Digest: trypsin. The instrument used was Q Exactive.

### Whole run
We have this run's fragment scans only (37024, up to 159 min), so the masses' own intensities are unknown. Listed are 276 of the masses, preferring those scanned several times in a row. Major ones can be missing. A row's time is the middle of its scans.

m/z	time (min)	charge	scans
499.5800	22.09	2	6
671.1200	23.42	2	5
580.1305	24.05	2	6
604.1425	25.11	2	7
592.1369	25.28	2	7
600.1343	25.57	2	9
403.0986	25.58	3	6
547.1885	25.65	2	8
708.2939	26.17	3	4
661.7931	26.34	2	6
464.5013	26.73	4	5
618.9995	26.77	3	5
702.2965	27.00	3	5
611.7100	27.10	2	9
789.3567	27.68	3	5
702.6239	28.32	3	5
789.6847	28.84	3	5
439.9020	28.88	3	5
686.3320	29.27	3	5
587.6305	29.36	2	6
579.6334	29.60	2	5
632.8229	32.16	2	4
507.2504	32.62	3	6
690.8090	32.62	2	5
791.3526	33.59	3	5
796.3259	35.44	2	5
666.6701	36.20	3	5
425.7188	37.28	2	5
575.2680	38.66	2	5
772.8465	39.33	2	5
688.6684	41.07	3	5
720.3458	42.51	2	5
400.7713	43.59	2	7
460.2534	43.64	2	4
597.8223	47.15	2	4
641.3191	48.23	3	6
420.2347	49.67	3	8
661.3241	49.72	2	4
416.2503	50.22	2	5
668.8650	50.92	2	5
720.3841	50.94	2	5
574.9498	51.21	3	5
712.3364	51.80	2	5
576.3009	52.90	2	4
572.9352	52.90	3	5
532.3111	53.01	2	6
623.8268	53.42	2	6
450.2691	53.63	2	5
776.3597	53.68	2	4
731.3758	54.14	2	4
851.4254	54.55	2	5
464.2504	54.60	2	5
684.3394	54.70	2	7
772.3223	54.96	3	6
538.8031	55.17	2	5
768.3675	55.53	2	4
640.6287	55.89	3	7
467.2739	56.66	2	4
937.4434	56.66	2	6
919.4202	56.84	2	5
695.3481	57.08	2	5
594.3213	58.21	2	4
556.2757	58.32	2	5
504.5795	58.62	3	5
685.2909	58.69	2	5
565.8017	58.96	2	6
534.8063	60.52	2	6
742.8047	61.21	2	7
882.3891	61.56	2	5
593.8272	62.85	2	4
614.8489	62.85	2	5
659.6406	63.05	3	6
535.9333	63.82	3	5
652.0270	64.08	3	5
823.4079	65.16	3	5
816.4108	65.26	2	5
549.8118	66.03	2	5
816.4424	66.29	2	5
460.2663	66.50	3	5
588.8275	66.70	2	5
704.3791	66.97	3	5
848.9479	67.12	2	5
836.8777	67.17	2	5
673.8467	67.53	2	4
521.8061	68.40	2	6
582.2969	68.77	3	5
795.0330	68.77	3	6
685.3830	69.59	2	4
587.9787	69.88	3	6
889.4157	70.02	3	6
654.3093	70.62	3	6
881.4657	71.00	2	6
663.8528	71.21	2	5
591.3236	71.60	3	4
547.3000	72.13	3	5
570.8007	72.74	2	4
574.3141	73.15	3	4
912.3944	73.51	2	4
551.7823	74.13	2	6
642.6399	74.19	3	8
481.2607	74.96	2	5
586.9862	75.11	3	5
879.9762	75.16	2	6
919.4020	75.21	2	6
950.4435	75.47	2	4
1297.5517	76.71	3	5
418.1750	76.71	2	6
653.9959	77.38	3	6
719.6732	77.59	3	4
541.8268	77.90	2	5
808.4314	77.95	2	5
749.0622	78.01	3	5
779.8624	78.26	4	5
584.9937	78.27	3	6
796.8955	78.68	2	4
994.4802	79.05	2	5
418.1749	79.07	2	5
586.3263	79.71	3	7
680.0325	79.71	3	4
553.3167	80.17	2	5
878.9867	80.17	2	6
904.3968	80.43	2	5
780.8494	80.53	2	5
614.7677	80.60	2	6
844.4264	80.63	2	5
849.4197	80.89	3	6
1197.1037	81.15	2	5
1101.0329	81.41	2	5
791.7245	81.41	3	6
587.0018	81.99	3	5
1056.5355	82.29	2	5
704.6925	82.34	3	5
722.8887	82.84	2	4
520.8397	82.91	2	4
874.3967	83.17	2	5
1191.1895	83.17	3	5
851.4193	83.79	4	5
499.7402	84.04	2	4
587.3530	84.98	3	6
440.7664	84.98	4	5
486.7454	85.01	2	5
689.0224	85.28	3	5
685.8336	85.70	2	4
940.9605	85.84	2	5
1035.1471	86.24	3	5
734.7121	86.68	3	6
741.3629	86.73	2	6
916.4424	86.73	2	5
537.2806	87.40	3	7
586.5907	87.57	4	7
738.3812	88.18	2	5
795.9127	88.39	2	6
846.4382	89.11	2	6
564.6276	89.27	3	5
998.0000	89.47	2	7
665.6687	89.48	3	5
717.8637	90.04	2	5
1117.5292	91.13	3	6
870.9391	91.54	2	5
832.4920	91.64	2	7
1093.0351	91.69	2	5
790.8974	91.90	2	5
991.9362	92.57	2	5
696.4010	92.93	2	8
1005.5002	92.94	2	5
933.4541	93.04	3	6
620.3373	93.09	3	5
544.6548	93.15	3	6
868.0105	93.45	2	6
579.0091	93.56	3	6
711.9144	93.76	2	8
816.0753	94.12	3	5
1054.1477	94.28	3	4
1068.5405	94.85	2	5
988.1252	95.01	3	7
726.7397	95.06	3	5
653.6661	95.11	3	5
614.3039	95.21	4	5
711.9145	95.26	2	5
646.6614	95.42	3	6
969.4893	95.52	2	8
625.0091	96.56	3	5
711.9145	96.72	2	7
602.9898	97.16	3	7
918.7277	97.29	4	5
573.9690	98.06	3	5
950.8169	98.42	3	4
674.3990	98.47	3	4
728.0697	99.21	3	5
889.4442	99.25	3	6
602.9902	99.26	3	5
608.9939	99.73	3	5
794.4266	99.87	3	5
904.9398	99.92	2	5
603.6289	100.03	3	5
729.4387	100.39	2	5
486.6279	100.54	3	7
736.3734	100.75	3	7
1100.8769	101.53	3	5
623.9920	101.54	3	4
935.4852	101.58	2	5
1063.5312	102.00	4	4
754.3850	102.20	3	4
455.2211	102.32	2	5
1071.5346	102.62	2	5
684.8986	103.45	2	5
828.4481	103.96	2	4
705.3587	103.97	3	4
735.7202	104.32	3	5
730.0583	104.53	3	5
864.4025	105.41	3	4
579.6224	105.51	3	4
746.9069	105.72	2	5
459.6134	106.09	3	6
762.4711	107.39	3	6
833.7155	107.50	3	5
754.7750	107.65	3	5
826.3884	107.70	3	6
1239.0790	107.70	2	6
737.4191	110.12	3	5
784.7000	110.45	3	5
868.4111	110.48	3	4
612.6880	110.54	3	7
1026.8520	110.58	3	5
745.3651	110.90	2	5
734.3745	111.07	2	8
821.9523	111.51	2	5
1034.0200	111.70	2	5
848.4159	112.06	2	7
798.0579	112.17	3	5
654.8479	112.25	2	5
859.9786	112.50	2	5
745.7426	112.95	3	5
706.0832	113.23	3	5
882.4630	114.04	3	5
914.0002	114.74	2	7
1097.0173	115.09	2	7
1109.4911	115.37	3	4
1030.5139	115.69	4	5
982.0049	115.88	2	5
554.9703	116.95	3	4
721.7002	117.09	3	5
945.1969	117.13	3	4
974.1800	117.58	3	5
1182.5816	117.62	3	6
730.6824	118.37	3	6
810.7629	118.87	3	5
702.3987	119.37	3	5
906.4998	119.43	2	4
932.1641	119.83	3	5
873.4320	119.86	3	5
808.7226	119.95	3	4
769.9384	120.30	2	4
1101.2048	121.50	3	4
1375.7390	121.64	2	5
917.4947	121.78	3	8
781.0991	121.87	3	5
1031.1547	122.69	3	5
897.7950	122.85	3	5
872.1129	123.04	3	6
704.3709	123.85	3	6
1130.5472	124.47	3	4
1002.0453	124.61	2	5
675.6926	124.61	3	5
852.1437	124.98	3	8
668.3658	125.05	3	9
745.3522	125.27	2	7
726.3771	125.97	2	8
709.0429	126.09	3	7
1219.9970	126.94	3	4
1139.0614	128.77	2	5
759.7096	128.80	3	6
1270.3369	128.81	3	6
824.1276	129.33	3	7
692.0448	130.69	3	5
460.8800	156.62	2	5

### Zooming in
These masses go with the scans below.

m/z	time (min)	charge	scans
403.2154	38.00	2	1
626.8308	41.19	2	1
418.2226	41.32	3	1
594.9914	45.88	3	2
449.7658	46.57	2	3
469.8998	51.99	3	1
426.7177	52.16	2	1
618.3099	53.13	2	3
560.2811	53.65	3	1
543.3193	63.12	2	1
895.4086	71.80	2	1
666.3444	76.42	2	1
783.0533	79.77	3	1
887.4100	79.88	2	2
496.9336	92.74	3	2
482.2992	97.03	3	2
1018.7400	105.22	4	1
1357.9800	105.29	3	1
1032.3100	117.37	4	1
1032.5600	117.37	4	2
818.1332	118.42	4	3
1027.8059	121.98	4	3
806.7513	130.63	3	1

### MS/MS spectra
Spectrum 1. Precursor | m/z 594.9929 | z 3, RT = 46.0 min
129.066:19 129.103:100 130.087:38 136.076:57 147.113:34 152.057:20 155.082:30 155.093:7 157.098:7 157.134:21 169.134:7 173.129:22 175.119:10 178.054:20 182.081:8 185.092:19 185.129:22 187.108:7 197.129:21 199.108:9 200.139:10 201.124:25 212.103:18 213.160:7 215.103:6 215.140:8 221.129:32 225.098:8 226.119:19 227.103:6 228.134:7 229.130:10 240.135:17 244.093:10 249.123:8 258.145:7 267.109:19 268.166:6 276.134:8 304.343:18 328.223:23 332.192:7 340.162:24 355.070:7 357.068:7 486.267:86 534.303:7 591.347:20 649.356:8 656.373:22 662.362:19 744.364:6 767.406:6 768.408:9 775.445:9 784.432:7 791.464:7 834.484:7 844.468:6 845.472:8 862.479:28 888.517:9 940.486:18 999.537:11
Possible identities:
1. YRLTQISHQGIPGGQK, probability 99%
Interpreted peaks: 147.11 -> y1; 332.19 -> y3; 486.27 -> y5; 656.37 -> y7; 784.43 -> y8; 534.30 -> b4; 662.36 -> b5; 775.45 -> b6; 862.48 -> b7; 999.54 -> b8; 649.36 -> b11^2+; 129.10 -> y1-H2O; 130.09 -> y1-NH3; 258.15 -> y2-NH3; 767.41 -> y8-NH3; 844.47 -> b7-H2O; 834.48 -> a7; 212.10 -> internal PGG; 268.17 -> internal GIP; 340.16 -> internal PGGQ; 136.08 -> Y immonium

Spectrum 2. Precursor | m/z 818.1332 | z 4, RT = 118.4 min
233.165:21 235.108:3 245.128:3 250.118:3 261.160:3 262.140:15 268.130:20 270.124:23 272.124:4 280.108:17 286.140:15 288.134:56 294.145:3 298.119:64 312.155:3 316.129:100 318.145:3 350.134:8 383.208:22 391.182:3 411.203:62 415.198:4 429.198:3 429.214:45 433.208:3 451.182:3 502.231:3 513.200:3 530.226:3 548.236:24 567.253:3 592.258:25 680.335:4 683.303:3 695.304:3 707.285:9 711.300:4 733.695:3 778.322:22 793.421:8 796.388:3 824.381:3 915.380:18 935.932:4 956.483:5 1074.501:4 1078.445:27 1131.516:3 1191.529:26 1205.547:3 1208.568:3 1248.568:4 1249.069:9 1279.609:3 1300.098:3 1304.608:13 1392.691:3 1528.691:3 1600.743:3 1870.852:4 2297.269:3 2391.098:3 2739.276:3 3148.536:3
Possible identities:
1. EWLFPTSFDYLAAEASHLIYHADSNEDK, probability 99%
Interpreted peaks: 262.14 -> y2; 391.18 -> y3; 592.26 -> y5; 707.29 -> y6; 778.32 -> y7; 915.38 -> y8; 1078.45 -> y9; 1191.53 -> y10; 1304.61 -> y11; 1528.69 -> y13; 1870.85 -> y17; 935.93 -> y17^2+; 1131.52 -> y20^2+; 1248.57 -> y22^2+; 316.13 -> b2; 429.21 -> b3; 2391.10 -> y21-H2O; 298.12 -> b2-H2O; 411.20 -> b3-H2O; 288.13 -> a2; 233.17 -> internal LF-CO; 235.11 -> internal SF; 245.13 -> internal FP; 261.16 -> internal LF; 268.13 -> internal PTS-H2O; 272.12 -> internal AAE; 286.14 -> internal PTS; 350.13 -> internal SFD; 433.21 -> internal FPTS; 451.18 -> internal TSFD; 513.20 -> internal SFDY; 548.24 -> internal PTSFD; 711.30 -> internal PTSFDY; 1249.07 -> y22^2+ isotope

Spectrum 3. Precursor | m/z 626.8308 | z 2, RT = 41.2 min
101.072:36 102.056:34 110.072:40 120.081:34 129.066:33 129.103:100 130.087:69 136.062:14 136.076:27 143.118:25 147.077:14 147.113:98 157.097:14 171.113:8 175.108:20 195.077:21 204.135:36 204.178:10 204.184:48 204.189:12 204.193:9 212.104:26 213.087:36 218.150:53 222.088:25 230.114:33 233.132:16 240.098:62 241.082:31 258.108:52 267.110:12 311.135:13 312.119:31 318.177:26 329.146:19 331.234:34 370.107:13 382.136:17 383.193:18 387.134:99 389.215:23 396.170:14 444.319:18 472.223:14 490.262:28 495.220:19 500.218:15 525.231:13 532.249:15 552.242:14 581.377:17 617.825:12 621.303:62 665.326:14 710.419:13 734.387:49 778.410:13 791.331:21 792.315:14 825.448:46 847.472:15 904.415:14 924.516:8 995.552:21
Possible identities:
1. QEAVDEHILAK, probability 99%
Interpreted peaks: 147.11 -> y1; 218.15 -> y2; 331.23 -> y3; 444.32 -> y4; 581.38 -> y5; 710.42 -> y6; 825.45 -> y7; 924.52 -> y8; 995.55 -> y9; 258.11 -> b2; 329.15 -> b3; 129.10 -> y1-H2O; 130.09 -> y1-NH3; 240.10 -> b2-H2O; 241.08 -> b2-NH3; 311.14 -> b3-H2O; 312.12 -> b3-NH3; 525.23 -> b5-H2O; 791.33 -> b7-H2O; 792.32 -> b7-NH3; 396.17 -> b7-H2O^2+; 904.42 -> b8-H2O; 101.07 -> a1; 230.11 -> a2; 617.83 -> precursor-H2O^2+; 143.12 -> internal AV-CO; 171.11 -> internal AV; 267.11 -> internal EH; 382.14 -> internal DEH; 495.22 -> internal DEHI; 102.06 -> E immonium; 110.07 -> H immonium

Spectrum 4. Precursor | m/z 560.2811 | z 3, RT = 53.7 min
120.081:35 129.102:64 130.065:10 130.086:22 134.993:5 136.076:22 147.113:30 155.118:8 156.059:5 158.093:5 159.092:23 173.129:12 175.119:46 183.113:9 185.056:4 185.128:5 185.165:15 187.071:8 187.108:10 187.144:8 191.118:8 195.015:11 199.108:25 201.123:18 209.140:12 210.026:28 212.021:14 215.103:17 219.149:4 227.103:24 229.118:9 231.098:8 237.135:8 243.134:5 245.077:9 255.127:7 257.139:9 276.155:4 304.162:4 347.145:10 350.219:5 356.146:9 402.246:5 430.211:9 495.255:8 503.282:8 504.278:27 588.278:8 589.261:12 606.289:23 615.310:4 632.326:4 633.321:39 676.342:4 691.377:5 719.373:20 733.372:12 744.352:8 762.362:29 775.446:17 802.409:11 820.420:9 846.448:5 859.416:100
Possible identities:
1. KSFDQLTPEESIER, probability 99%
Interpreted peaks: 175.12 -> y1; 304.16 -> y2; 504.28 -> y4; 633.32 -> y5; 762.36 -> y6; 859.42 -> y7; 430.21 -> y7^2+; 606.29 -> b5; 719.37 -> b6; 820.42 -> b7; 588.28 -> b10^2+; 158.09 -> y1-NH3; 615.31 -> y5-H2O; 744.35 -> y6-H2O; 199.11 -> b2-NH3; 589.26 -> b5-NH3; 802.41 -> b7-H2O; 691.38 -> a6; 173.13 -> internal SI-CO; 183.11 -> internal SI-H2O; 201.12 -> internal SI; 227.10 -> internal PE; 243.13 -> internal IE; 356.15 -> internal PEE; 120.08 -> F immonium

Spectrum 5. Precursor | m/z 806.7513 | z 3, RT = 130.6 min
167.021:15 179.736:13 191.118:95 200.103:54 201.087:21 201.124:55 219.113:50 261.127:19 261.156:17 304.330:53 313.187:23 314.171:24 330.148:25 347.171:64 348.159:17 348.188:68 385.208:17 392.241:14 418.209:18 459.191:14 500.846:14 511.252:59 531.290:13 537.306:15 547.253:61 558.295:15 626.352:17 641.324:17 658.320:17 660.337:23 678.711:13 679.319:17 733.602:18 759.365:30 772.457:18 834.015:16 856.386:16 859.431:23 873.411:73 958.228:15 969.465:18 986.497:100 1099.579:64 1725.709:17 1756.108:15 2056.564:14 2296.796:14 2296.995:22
Possible identities:
1. AFQAEIAQLM[Oxidation]SLIINTFYSNK, probability 99%
Interpreted peaks: 261.16 -> y2; 348.19 -> y3; 511.25 -> y4; 658.32 -> y5; 759.37 -> y6; 873.41 -> y7; 986.50 -> y8; 1099.58 -> y9; 219.11 -> b2; 347.17 -> b3; 418.21 -> b4; 547.25 -> b5; 660.34 -> b6; 859.43 -> b8; 856.39 -> y7-NH3; 969.47 -> y8-NH3; 330.15 -> b3-NH3; 191.12 -> a2; 200.10 -> internal QA; 201.09 -> internal AE; 201.12 -> internal SL; 261.13 -> internal LM[Oxidation]; 313.19 -> internal IAQ; 314.17 -> internal AEI; 348.16 -> internal LM[Oxidation]S; 385.21 -> internal AEIA

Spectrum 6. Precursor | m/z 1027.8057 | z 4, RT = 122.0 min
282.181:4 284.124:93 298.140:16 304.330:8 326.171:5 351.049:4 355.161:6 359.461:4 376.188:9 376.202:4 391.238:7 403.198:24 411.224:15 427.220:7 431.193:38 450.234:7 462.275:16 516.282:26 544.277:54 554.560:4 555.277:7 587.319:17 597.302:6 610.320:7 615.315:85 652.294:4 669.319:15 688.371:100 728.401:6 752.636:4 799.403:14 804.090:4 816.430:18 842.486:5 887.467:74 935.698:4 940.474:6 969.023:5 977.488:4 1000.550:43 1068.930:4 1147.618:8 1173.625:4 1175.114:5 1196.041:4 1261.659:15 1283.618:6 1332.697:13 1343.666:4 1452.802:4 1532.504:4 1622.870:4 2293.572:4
Possible identities:
1. IIPADFLAPVETQNPIADGVHHTILLANFLAQPEALMK, probability 60%
Interpreted peaks: 391.24 -> y3; 462.28 -> y4; 688.37 -> y6; 816.43 -> y7; 887.47 -> y8; 1000.55 -> y9; 1147.62 -> y10; 1261.66 -> y11; 1332.70 -> y12; 799.40 -> y7-NH3; 282.18 -> internal IPA; 284.12 -> internal PAD; 298.14 -> internal PEA; 326.17 -> internal PVE; 355.16 -> internal QPE; 376.19 -> internal DFL; 411.22 -> internal PEAL; 427.22 -> internal PVET; 431.19 -> internal PADF; 544.28 -> internal PADFL; 555.28 -> internal PVETQ; 615.32 -> internal PADFLA; 669.32 -> internal PVETQN

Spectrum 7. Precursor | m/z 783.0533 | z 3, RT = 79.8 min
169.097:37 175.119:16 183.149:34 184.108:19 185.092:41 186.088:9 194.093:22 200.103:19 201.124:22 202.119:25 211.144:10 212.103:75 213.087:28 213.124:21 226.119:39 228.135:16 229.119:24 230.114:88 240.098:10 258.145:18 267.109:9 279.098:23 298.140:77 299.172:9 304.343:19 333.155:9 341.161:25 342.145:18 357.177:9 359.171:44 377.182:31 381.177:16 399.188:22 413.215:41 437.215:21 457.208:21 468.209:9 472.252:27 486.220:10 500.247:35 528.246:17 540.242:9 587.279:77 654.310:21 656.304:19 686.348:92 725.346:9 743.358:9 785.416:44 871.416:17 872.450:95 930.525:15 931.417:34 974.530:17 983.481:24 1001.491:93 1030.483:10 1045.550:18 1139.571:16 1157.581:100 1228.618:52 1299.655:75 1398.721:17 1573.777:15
Possible identities:
1. QTFPAETSSVAAGVESVVSSHEK, probability 99%
Interpreted peaks: 413.22 -> y3; 500.25 -> y4; 587.28 -> y5; 686.35 -> y6; 785.42 -> y7; 872.45 -> y8; 1001.49 -> y9; 1157.58 -> y11; 1228.62 -> y12; 1299.66 -> y13; 1398.72 -> y14; 230.11 -> b2; 377.18 -> b3; 258.15 -> y2-H2O; 983.48 -> y9-H2O; 1139.57 -> y11-H2O; 212.10 -> b2-H2O; 213.09 -> b2-NH3; 359.17 -> b3-H2O; 457.21 -> b4-NH3; 528.25 -> b5-NH3; 656.30 -> b6-H2O; 931.42 -> b9-H2O; 1030.48 -> b10-H2O; 202.12 -> a2; 169.10 -> internal PA; 200.10 -> internal AAG; 201.12 -> internal VE-CO; 228.14 -> internal AGV; 229.12 -> internal VE; 267.11 -> internal HE; 298.14 -> internal PAE; 299.17 -> internal VAAG; 357.18 -> internal AGVE; 399.19 -> internal PAET; 486.22 -> internal PAETS

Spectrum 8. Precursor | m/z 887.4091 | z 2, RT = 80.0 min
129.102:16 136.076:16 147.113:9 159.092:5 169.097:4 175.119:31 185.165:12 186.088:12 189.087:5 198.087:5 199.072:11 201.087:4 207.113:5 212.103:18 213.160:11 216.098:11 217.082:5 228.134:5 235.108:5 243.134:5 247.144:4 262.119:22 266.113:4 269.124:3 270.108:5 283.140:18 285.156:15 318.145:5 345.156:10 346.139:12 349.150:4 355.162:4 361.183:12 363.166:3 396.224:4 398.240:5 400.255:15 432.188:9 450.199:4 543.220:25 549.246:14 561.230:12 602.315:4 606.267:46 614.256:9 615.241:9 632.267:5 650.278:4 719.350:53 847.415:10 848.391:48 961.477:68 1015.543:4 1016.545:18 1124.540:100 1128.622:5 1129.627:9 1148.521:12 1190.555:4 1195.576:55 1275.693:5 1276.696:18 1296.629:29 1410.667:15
Possible identities:
1. ESFNTAYLELGGMGER, probability 99%
Interpreted peaks: 175.12 -> y1; 361.18 -> y3; 549.25 -> y5; 606.27 -> y6; 719.35 -> y7; 848.39 -> y8; 961.48 -> y9; 1124.54 -> y10; 1195.58 -> y11; 1296.63 -> y12; 1410.67 -> y13; 217.08 -> b2; 650.28 -> b6; 199.07 -> b2-H2O; 346.14 -> b3-H2O; 561.23 -> b5-H2O; 632.27 -> b6-H2O; 189.09 -> a2; 198.09 -> internal NT-H2O; 207.11 -> internal SF-CO; 216.10 -> internal NT; 228.13 -> internal LGG; 235.11 -> internal SF; 243.13 -> internal LE; 262.12 -> internal FN; 345.16 -> internal FNT-H2O; 349.15 -> internal SFN; 363.17 -> internal FNT; 450.20 -> internal SFNT; 136.08 -> Y immonium

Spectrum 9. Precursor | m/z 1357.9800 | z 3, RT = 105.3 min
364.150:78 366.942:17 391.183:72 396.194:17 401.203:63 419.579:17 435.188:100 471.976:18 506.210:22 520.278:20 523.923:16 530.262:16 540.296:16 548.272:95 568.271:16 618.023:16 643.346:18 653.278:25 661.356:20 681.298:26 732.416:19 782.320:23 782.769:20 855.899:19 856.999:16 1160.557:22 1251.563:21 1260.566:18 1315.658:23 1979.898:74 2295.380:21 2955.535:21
Possible identities:
1. AITDFIDGGGNVLVATSSSIGDPIRELGSEC[Carbamidomethyl]GVEFDDEK with an M+2 precursor, probability 60%
Interpreted peaks: 391.18 -> y3; 506.21 -> y4; 653.28 -> y5; 782.32 -> y6; 1979.90 -> y17; 401.20 -> b4; 548.27 -> b5; 661.36 -> b6; 1160.56 -> b12; 530.26 -> b5-H2O; 643.35 -> b6-H2O; 520.28 -> a5; 364.15 -> internal TDF

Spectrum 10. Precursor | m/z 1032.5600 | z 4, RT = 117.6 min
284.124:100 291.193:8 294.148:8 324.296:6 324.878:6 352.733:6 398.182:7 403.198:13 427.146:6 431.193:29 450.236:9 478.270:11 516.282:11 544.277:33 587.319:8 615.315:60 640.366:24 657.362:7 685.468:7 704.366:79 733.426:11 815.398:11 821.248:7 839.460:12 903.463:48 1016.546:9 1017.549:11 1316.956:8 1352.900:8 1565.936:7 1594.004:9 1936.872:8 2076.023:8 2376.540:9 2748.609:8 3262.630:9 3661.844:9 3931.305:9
Possible identities:
1. IIPADFLAPVETQNPIADGVHHTILLANFLAQPEALM[Oxidation]K with an M+3 precursor, probability 55%
Interpreted peaks: 294.15 -> y2; 478.27 -> y4; 704.37 -> y6; 903.46 -> y8; 1016.55 -> y9; 657.36 -> b6; 640.37 -> y6-CH4SO; 815.40 -> y7-NH3; 839.46 -> y8-CH4SO; 284.12 -> internal PAD; 431.19 -> internal PADF; 544.28 -> internal PADFL; 615.32 -> internal PADFLA; 1017.55 -> y9 isotope

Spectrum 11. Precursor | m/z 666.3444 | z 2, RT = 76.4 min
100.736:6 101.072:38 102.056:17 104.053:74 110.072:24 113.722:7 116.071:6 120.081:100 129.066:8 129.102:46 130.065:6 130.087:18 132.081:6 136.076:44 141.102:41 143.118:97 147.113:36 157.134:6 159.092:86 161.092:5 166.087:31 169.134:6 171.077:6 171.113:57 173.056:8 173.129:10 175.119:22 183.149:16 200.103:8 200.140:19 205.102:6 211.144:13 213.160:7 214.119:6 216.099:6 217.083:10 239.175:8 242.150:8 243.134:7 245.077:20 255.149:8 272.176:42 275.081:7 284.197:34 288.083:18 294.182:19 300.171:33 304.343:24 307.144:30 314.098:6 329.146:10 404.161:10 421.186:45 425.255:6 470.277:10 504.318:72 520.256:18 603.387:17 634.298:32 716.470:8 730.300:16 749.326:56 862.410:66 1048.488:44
Possible identities:
1. GIIWLDNVNC[Carbamidomethyl]K, probability 99%
Interpreted peaks: 147.11 -> y1; 307.14 -> y2; 421.19 -> y3; 520.26 -> y4; 634.30 -> y5; 749.33 -> y6; 862.41 -> y7; 1048.49 -> y8; 171.11 -> b2; 284.20 -> b3; 470.28 -> b4; 129.10 -> y1-H2O; 130.09 -> y1-NH3; 404.16 -> y3-NH3; 143.12 -> a2; 214.12 -> internal NV; 272.18 -> internal IW-CO; 275.08 -> internal NC[Carbamidomethyl]; 300.17 -> internal IW; 329.15 -> internal DNV; 159.09 -> W immonium

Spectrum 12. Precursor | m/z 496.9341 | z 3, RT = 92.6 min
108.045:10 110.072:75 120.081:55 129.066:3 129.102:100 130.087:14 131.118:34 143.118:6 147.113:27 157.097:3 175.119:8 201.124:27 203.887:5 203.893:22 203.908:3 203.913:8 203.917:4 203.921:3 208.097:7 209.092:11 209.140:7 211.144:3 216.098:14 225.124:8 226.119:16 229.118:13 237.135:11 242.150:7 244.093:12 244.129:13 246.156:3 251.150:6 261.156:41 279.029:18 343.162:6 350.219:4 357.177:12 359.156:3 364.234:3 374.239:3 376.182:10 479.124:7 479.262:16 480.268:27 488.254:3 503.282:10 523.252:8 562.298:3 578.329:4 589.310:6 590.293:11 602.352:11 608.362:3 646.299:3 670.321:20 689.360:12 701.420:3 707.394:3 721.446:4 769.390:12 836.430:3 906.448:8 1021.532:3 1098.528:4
Possible identities:
1. IQDLLHVFFDNK, probability 99%
Interpreted peaks: 147.11 -> y1; 261.16 -> y2; 376.18 -> y3; 523.25 -> y4; 670.32 -> y5; 769.39 -> y6; 906.45 -> y7; 242.15 -> b2; 357.18 -> b3; 129.10 -> y1-H2O; 130.09 -> y1-NH3; 244.13 -> y2-NH3; 359.16 -> y3-NH3; 225.12 -> b2-NH3; 350.22 -> internal LHV; 364.23 -> internal LLH; 479.26 -> internal DLLH; 110.07 -> H immonium; 120.08 -> F immonium

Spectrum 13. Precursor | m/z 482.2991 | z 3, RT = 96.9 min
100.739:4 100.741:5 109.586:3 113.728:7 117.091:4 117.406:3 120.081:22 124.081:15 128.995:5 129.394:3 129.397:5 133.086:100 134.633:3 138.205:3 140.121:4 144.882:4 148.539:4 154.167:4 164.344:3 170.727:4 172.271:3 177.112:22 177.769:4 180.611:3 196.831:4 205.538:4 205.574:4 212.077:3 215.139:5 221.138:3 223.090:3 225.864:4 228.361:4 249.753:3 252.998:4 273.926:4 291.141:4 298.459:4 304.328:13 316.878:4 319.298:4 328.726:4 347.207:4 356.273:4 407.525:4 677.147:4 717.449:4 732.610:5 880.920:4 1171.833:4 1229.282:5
Possible identities: unknown

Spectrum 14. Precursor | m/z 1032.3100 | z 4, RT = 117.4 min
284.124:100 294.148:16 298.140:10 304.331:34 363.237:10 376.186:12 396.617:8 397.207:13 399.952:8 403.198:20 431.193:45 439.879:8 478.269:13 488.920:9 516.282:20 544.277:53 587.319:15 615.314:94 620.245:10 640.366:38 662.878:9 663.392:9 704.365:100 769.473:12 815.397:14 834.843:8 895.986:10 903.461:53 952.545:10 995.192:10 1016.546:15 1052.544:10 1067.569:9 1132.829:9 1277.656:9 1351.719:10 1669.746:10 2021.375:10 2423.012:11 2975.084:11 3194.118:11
Possible identities:
1. IIPADFLAPVETQNPIADGVHHTILLANFLAQPEALM[Oxidation]K with an M+2 precursor, probability 60%
Interpreted peaks: 294.15 -> y2; 478.27 -> y4; 704.37 -> y6; 903.46 -> y8; 1016.55 -> y9; 1277.66 -> y11; 640.37 -> y6-CH4SO; 815.40 -> y7-NH3; 952.55 -> y9-CH4SO; 284.12 -> internal PAD; 298.14 -> internal PEA; 376.19 -> internal DFL; 397.21 -> internal IPAD; 431.19 -> internal PADF; 544.28 -> internal PADFL; 615.31 -> internal PADFLA

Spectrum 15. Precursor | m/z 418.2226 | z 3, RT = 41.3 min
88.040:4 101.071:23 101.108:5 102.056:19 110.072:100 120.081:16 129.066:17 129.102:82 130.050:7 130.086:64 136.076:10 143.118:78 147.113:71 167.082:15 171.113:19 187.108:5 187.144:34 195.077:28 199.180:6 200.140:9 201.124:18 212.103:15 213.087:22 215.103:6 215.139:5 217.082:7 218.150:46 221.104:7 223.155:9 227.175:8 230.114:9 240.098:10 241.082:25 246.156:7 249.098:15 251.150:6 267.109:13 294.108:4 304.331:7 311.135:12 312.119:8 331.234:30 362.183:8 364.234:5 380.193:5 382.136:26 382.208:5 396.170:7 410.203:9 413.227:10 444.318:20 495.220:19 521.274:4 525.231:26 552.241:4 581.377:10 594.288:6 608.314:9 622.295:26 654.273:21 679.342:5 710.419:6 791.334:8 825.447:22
The same neutral mass as scan 3, at another charge and at about the same time. Shared peaks include scan 3's y1, y2, y3, y4, y5, y6 and y7.
Possible identities:
1. QEAVDEHILAK, probability 99%
Interpreted peaks: 147.11 -> y1; 218.15 -> y2; 331.23 -> y3; 444.32 -> y4; 581.38 -> y5; 710.42 -> y6; 825.45 -> y7; 413.23 -> y7^2+; 129.10 -> y1-H2O; 130.09 -> y1-NH3; 200.14 -> y2-H2O; 201.12 -> y2-NH3; 240.10 -> b2-H2O; 241.08 -> b2-NH3; 311.14 -> b3-H2O; 312.12 -> b3-NH3; 410.20 -> b4-H2O; 525.23 -> b5-H2O; 654.27 -> b6-H2O; 791.33 -> b7-H2O; 396.17 -> b7-H2O^2+; 101.07 -> a1; 230.11 -> a2; 143.12 -> internal AV-CO; 171.11 -> internal AV; 187.11 -> internal VD-CO; 199.18 -> internal IL-CO; 215.10 -> internal VD; 223.16 -> internal HI-CO; 227.18 -> internal IL; 249.10 -> internal EH-H2O; 251.15 -> internal HI; 267.11 -> internal EH; 362.18 -> internal EHI-H2O; 364.23 -> internal HIL; 380.19 -> internal EHI; 382.14 -> internal DEH; 495.22 -> internal DEHI; 88.04 -> D immonium; 101.11 -> K immonium; 102.06 -> E immonium; 110.07 -> H immonium

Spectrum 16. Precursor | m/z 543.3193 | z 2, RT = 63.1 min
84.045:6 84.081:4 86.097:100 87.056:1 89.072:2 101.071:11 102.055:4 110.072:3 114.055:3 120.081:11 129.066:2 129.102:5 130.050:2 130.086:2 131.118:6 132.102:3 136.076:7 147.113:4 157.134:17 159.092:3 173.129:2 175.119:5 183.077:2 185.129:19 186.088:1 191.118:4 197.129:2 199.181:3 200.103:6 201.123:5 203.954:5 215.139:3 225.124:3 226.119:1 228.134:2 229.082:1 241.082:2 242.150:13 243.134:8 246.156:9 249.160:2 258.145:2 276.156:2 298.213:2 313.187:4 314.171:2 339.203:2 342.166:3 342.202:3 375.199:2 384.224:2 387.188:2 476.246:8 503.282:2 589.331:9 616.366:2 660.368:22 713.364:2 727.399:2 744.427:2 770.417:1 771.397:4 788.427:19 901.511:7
Possible identities:
1. ALIQAITEAR, probability 99%
Interpreted peaks: 175.12 -> y1; 246.16 -> y2; 375.20 -> y3; 476.25 -> y4; 589.33 -> y5; 660.37 -> y6; 788.43 -> y7; 901.51 -> y8; 185.13 -> b2; 298.21 -> b3; 770.42 -> y7-H2O; 771.40 -> y7-NH3; 157.13 -> a2; 197.13 -> internal IT-H2O; 200.10 -> internal QA; 215.14 -> internal IT; 242.15 -> internal IQ; 313.19 -> internal IQA; 84.05 -> E-H2O immonium; 86.10 -> L/I immonium; 101.07 -> Q immonium; 102.06 -> E immonium

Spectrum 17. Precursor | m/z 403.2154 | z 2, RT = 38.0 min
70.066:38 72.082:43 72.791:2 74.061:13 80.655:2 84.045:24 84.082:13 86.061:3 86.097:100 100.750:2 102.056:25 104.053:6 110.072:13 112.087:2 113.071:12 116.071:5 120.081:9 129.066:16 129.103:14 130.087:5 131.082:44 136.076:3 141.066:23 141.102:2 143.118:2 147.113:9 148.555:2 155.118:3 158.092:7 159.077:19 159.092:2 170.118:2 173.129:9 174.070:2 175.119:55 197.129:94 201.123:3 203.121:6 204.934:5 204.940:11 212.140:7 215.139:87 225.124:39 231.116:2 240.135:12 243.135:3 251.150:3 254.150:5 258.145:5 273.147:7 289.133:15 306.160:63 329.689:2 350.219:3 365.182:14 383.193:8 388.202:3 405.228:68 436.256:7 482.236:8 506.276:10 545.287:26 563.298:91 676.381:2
Possible identities:
1. ELGTVMR, probability 95%
Interpreted peaks: 175.12 -> y1; 306.16 -> y2; 405.23 -> y3; 506.28 -> y4; 563.30 -> y5; 676.38 -> y6; 243.14 -> b2; 158.09 -> y1-NH3; 289.13 -> y2-NH3; 388.20 -> y3-NH3; 545.29 -> y5-H2O; 273.15 -> y5-H2O^2+; 329.69 -> y6-H2O^2+; 225.12 -> b2-H2O; 383.19 -> b4-H2O; 102.06 -> a1; 215.14 -> a2; 131.08 -> internal GT-CO; 141.07 -> internal GT-H2O; 159.08 -> internal GT; 173.13 -> internal TV-CO; 201.12 -> internal TV; 203.12 -> internal VM-CO; 231.12 -> internal VM; 240.14 -> internal GTV-H2O; 258.15 -> internal GTV; 72.08 -> V immonium; 74.06 -> T immonium; 84.05 -> E-H2O immonium; 86.10 -> L/I immonium; 104.05 -> M immonium; 112.09 -> R-NH3 immonium

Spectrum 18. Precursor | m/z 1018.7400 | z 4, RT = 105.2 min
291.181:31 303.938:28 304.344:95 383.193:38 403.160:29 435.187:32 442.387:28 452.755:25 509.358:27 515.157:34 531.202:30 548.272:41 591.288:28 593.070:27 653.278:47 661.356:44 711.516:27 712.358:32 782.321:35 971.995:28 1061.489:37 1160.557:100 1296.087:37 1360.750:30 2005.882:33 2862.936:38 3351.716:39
Possible identities:
1. AITDFIDGGGNVLVATSSSIGDPIRELGSEC[Carbamidomethyl]GVEFDDEK with an M+2 precursor, probability 60%
Interpreted peaks: 653.28 -> y5; 782.32 -> y6; 548.27 -> b5; 661.36 -> b6; 1061.49 -> b11; 1160.56 -> b12; 383.19 -> b4-H2O

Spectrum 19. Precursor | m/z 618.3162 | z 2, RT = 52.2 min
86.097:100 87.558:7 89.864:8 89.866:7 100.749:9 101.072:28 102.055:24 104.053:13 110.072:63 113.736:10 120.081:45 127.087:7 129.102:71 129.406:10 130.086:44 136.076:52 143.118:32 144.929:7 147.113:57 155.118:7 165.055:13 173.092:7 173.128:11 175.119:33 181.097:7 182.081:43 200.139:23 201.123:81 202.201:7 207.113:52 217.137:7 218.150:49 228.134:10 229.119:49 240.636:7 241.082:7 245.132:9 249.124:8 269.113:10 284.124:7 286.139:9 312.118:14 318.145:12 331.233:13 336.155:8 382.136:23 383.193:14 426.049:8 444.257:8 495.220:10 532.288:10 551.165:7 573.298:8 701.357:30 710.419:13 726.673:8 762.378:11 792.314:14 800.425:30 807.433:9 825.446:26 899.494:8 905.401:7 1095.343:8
Against scan 15, the neutral mass is about 17.03 Da lighter. Shared peaks include that scan's y1, y2, y3, y6 and y7.
Possible identities:
1. [Gln->pyro-Glu]-QEAVDEHILAK, probability 99%
Interpreted peaks: 147.11 -> y1; 218.15 -> y2; 331.23 -> y3; 710.42 -> y6; 825.45 -> y7; 241.08 -> b2; 312.12 -> b3; 792.31 -> b7; 905.40 -> b8; 129.10 -> y1-H2O; 130.09 -> y1-NH3; 200.14 -> y2-H2O; 201.12 -> y2-NH3; 807.43 -> y7-H2O; 284.12 -> a3; 286.14 -> internal AVD; 382.14 -> internal DEH; 495.22 -> internal DEHI; 86.10 -> L/I immonium; 101.07 -> Q immonium; 102.06 -> E immonium; 110.07 -> H immonium

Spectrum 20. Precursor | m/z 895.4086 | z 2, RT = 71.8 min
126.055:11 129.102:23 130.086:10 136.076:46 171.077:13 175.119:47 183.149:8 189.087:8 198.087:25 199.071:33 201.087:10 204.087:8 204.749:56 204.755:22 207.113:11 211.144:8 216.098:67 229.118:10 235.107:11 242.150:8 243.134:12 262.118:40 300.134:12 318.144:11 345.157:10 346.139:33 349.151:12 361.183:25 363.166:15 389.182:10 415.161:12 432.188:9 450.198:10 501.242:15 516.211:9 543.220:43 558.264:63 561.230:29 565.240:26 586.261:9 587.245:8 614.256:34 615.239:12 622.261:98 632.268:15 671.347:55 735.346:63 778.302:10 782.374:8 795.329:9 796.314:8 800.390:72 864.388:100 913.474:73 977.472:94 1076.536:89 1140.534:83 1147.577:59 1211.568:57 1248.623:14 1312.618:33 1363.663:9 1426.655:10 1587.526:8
Relative to scan 8, the neutral mass is about 16.00 Da heavier. Recurring here: that scan's y1 and y3. Moved by the same mass: scan 8's y5 to 565.24, y6 to 622.26, y7 to 735.35, y8 to 864.39, y9 to 977.47.
Possible identities:
1. ESFNTAYLELGGM[Oxidation]GER, probability 99%
Interpreted peaks: 175.12 -> y1; 361.18 -> y3; 565.24 -> y5; 622.26 -> y6; 735.35 -> y7; 864.39 -> y8; 977.47 -> y9; 1140.53 -> y10; 1211.57 -> y11; 1312.62 -> y12; 1426.66 -> y13; 501.24 -> y5-CH4SO; 558.26 -> y6-CH4SO; 671.35 -> y7-CH4SO; 800.39 -> y8-CH4SO; 913.47 -> y9-CH4SO; 1076.54 -> y10-CH4SO; 1147.58 -> y11-CH4SO; 1248.62 -> y12-CH4SO; 199.07 -> b2-H2O; 346.14 -> b3-H2O; 561.23 -> b5-H2O; 632.27 -> b6-H2O; 795.33 -> b7-H2O; 796.31 -> b7-NH3; 189.09 -> a2; 198.09 -> internal NT-H2O; 207.11 -> internal SF-CO; 216.10 -> internal NT; 235.11 -> internal SF; 243.13 -> internal LE; 262.12 -> internal FN; 345.16 -> internal FNT-H2O; 349.15 -> internal SFN; 363.17 -> internal FNT; 450.20 -> internal SFNT; 136.08 -> Y immonium

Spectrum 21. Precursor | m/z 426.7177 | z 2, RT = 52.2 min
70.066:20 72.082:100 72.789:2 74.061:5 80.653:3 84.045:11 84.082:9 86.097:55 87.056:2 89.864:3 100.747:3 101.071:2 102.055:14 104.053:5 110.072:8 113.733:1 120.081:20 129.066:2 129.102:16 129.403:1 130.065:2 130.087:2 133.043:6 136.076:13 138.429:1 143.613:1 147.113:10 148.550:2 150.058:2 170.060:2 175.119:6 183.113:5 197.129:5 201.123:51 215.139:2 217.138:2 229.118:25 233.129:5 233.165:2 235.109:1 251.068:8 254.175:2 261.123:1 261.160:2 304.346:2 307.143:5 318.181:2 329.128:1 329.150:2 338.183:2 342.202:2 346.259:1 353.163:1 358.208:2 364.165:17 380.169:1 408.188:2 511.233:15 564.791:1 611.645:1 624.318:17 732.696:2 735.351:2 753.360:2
Possible identities:
1. VELFGC[Carbamidomethyl]K, probability 95%
Interpreted peaks: 147.11 -> y1; 307.14 -> y2; 364.17 -> y3; 511.23 -> y4; 624.32 -> y5; 753.36 -> y6; 229.12 -> b2; 342.20 -> b3; 129.10 -> y1-H2O; 130.09 -> y1-NH3; 735.35 -> y6-H2O; 201.12 -> a2; 233.17 -> internal LF-CO; 261.16 -> internal LF; 318.18 -> internal LFG; 72.08 -> V immonium; 84.05 -> E-H2O immonium; 84.08 -> K-NH3 immonium; 86.10 -> L/I immonium; 102.06 -> E immonium; 120.08 -> F immonium; 133.04 -> C(cam) immonium

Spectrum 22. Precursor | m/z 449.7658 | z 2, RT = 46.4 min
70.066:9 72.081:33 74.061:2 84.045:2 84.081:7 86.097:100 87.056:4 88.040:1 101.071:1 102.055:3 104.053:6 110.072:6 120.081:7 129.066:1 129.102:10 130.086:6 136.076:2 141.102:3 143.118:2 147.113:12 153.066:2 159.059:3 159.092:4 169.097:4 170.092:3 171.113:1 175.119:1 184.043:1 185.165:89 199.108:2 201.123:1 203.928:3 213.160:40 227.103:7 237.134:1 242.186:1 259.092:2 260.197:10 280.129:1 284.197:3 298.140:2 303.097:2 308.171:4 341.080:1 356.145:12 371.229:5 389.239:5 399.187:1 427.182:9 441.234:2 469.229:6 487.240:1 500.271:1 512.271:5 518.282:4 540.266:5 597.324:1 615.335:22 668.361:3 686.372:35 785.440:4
Possible identities:
1. LVAPEELK, probability 99%
Interpreted peaks: 147.11 -> y1; 260.20 -> y2; 389.24 -> y3; 518.28 -> y4; 615.34 -> y5; 308.17 -> y5^2+; 686.37 -> y6; 785.44 -> y7; 213.16 -> b2; 284.20 -> b3; 129.10 -> y1-H2O; 130.09 -> y1-NH3; 242.19 -> y2-H2O; 371.23 -> y3-H2O; 500.27 -> y4-H2O; 597.32 -> y5-H2O; 668.36 -> y6-H2O; 185.17 -> a2; 141.10 -> internal AP-CO; 143.12 -> internal VA-CO; 169.10 -> internal AP; 171.11 -> internal VA; 199.11 -> internal PE-CO; 227.10 -> internal PE; 259.09 -> internal EE; 280.13 -> internal APE-H2O; 298.14 -> internal APE; 356.15 -> internal PEE; 427.18 -> internal APEE; 469.23 -> internal PEEL; 70.07 -> P immonium; 72.08 -> V immonium; 84.05 -> E-H2O immonium; 84.08 -> K-NH3 immonium; 86.10 -> L/I immonium; 102.06 -> E immonium

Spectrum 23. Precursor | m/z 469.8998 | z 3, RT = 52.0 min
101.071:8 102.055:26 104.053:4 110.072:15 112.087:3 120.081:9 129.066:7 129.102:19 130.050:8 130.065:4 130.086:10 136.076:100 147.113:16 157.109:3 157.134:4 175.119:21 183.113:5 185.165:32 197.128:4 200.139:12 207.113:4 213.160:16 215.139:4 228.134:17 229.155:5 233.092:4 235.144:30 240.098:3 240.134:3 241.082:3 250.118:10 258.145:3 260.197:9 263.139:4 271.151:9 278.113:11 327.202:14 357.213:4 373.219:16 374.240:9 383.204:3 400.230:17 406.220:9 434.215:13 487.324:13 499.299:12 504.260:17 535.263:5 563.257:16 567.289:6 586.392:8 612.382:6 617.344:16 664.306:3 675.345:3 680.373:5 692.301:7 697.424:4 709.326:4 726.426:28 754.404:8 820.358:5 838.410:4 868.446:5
Possible identities:
1. YVNYNHIMPTR, probability 98%
Interpreted peaks: 175.12 -> y1; 373.22 -> y3; 504.26 -> y4; 617.34 -> y5; 754.40 -> y6; 868.45 -> y7; 263.14 -> b2; 157.11 -> y1-H2O; 235.14 -> a2; 104.05 -> M immonium; 110.07 -> H immonium; 112.09 -> R-NH3 immonium; 136.08 -> Y immonium
Probably co-isolated: RNYEEQVINLK (3+, m/z 469.25): 147.11 -> y1; 260.20 -> y2; 271.15 -> b2; 374.24 -> y3; 434.22 -> b3; 487.32 -> y4; 563.26 -> b4; 586.39 -> y5; 692.30 -> b5; 820.36 -> b6

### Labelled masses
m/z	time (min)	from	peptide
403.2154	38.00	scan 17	ELGTVMR
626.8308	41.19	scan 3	QEAVDEHILAK
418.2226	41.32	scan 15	QEAVDEHILAK
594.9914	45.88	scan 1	YRLTQISHQGIPGGQK
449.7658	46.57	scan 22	LVAPEELK
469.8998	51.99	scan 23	YVNYNHIMPTR
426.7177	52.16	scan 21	VELFGC[Carbamidomethyl]K
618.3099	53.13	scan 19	[Gln->pyro-Glu]-QEAVDEHILAK
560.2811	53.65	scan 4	KSFDQLTPEESIER
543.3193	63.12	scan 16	ALIQAITEAR
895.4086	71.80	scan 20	ESFNTAYLELGGM[Oxidation]GER
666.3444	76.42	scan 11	GIIWLDNVNC[Carbamidomethyl]K
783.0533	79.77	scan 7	QTFPAETSSVAAGVESVVSSHEK
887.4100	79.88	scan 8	ESFNTAYLELGGMGER
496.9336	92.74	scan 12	IQDLLHVFFDNK
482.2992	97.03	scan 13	unassigned
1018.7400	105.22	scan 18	AITDFIDGGGNVLVATSSSIGDPIRELGSEC[Carbamidomethyl]GVEFDDEK with an M+2 precursor (uncertain)
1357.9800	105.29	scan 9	AITDFIDGGGNVLVATSSSIGDPIRELGSEC[Carbamidomethyl]GVEFDDEK with an M+2 precursor (uncertain)
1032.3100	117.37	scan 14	IIPADFLAPVETQNPIADGVHHTILLANFLAQPEALM[Oxidation]K with an M+2 precursor (uncertain)
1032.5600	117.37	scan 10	IIPADFLAPVETQNPIADGVHHTILLANFLAQPEALM[Oxidation]K with an M+3 precursor (uncertain)
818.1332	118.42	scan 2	EWLFPTSFDYLAAEASHLIYHADSNEDK
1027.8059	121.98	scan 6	IIPADFLAPVETQNPIADGVHHTILLANFLAQPEALMK (uncertain)
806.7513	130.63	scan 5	AFQAEIAQLM[Oxidation]SLIINTFYSNK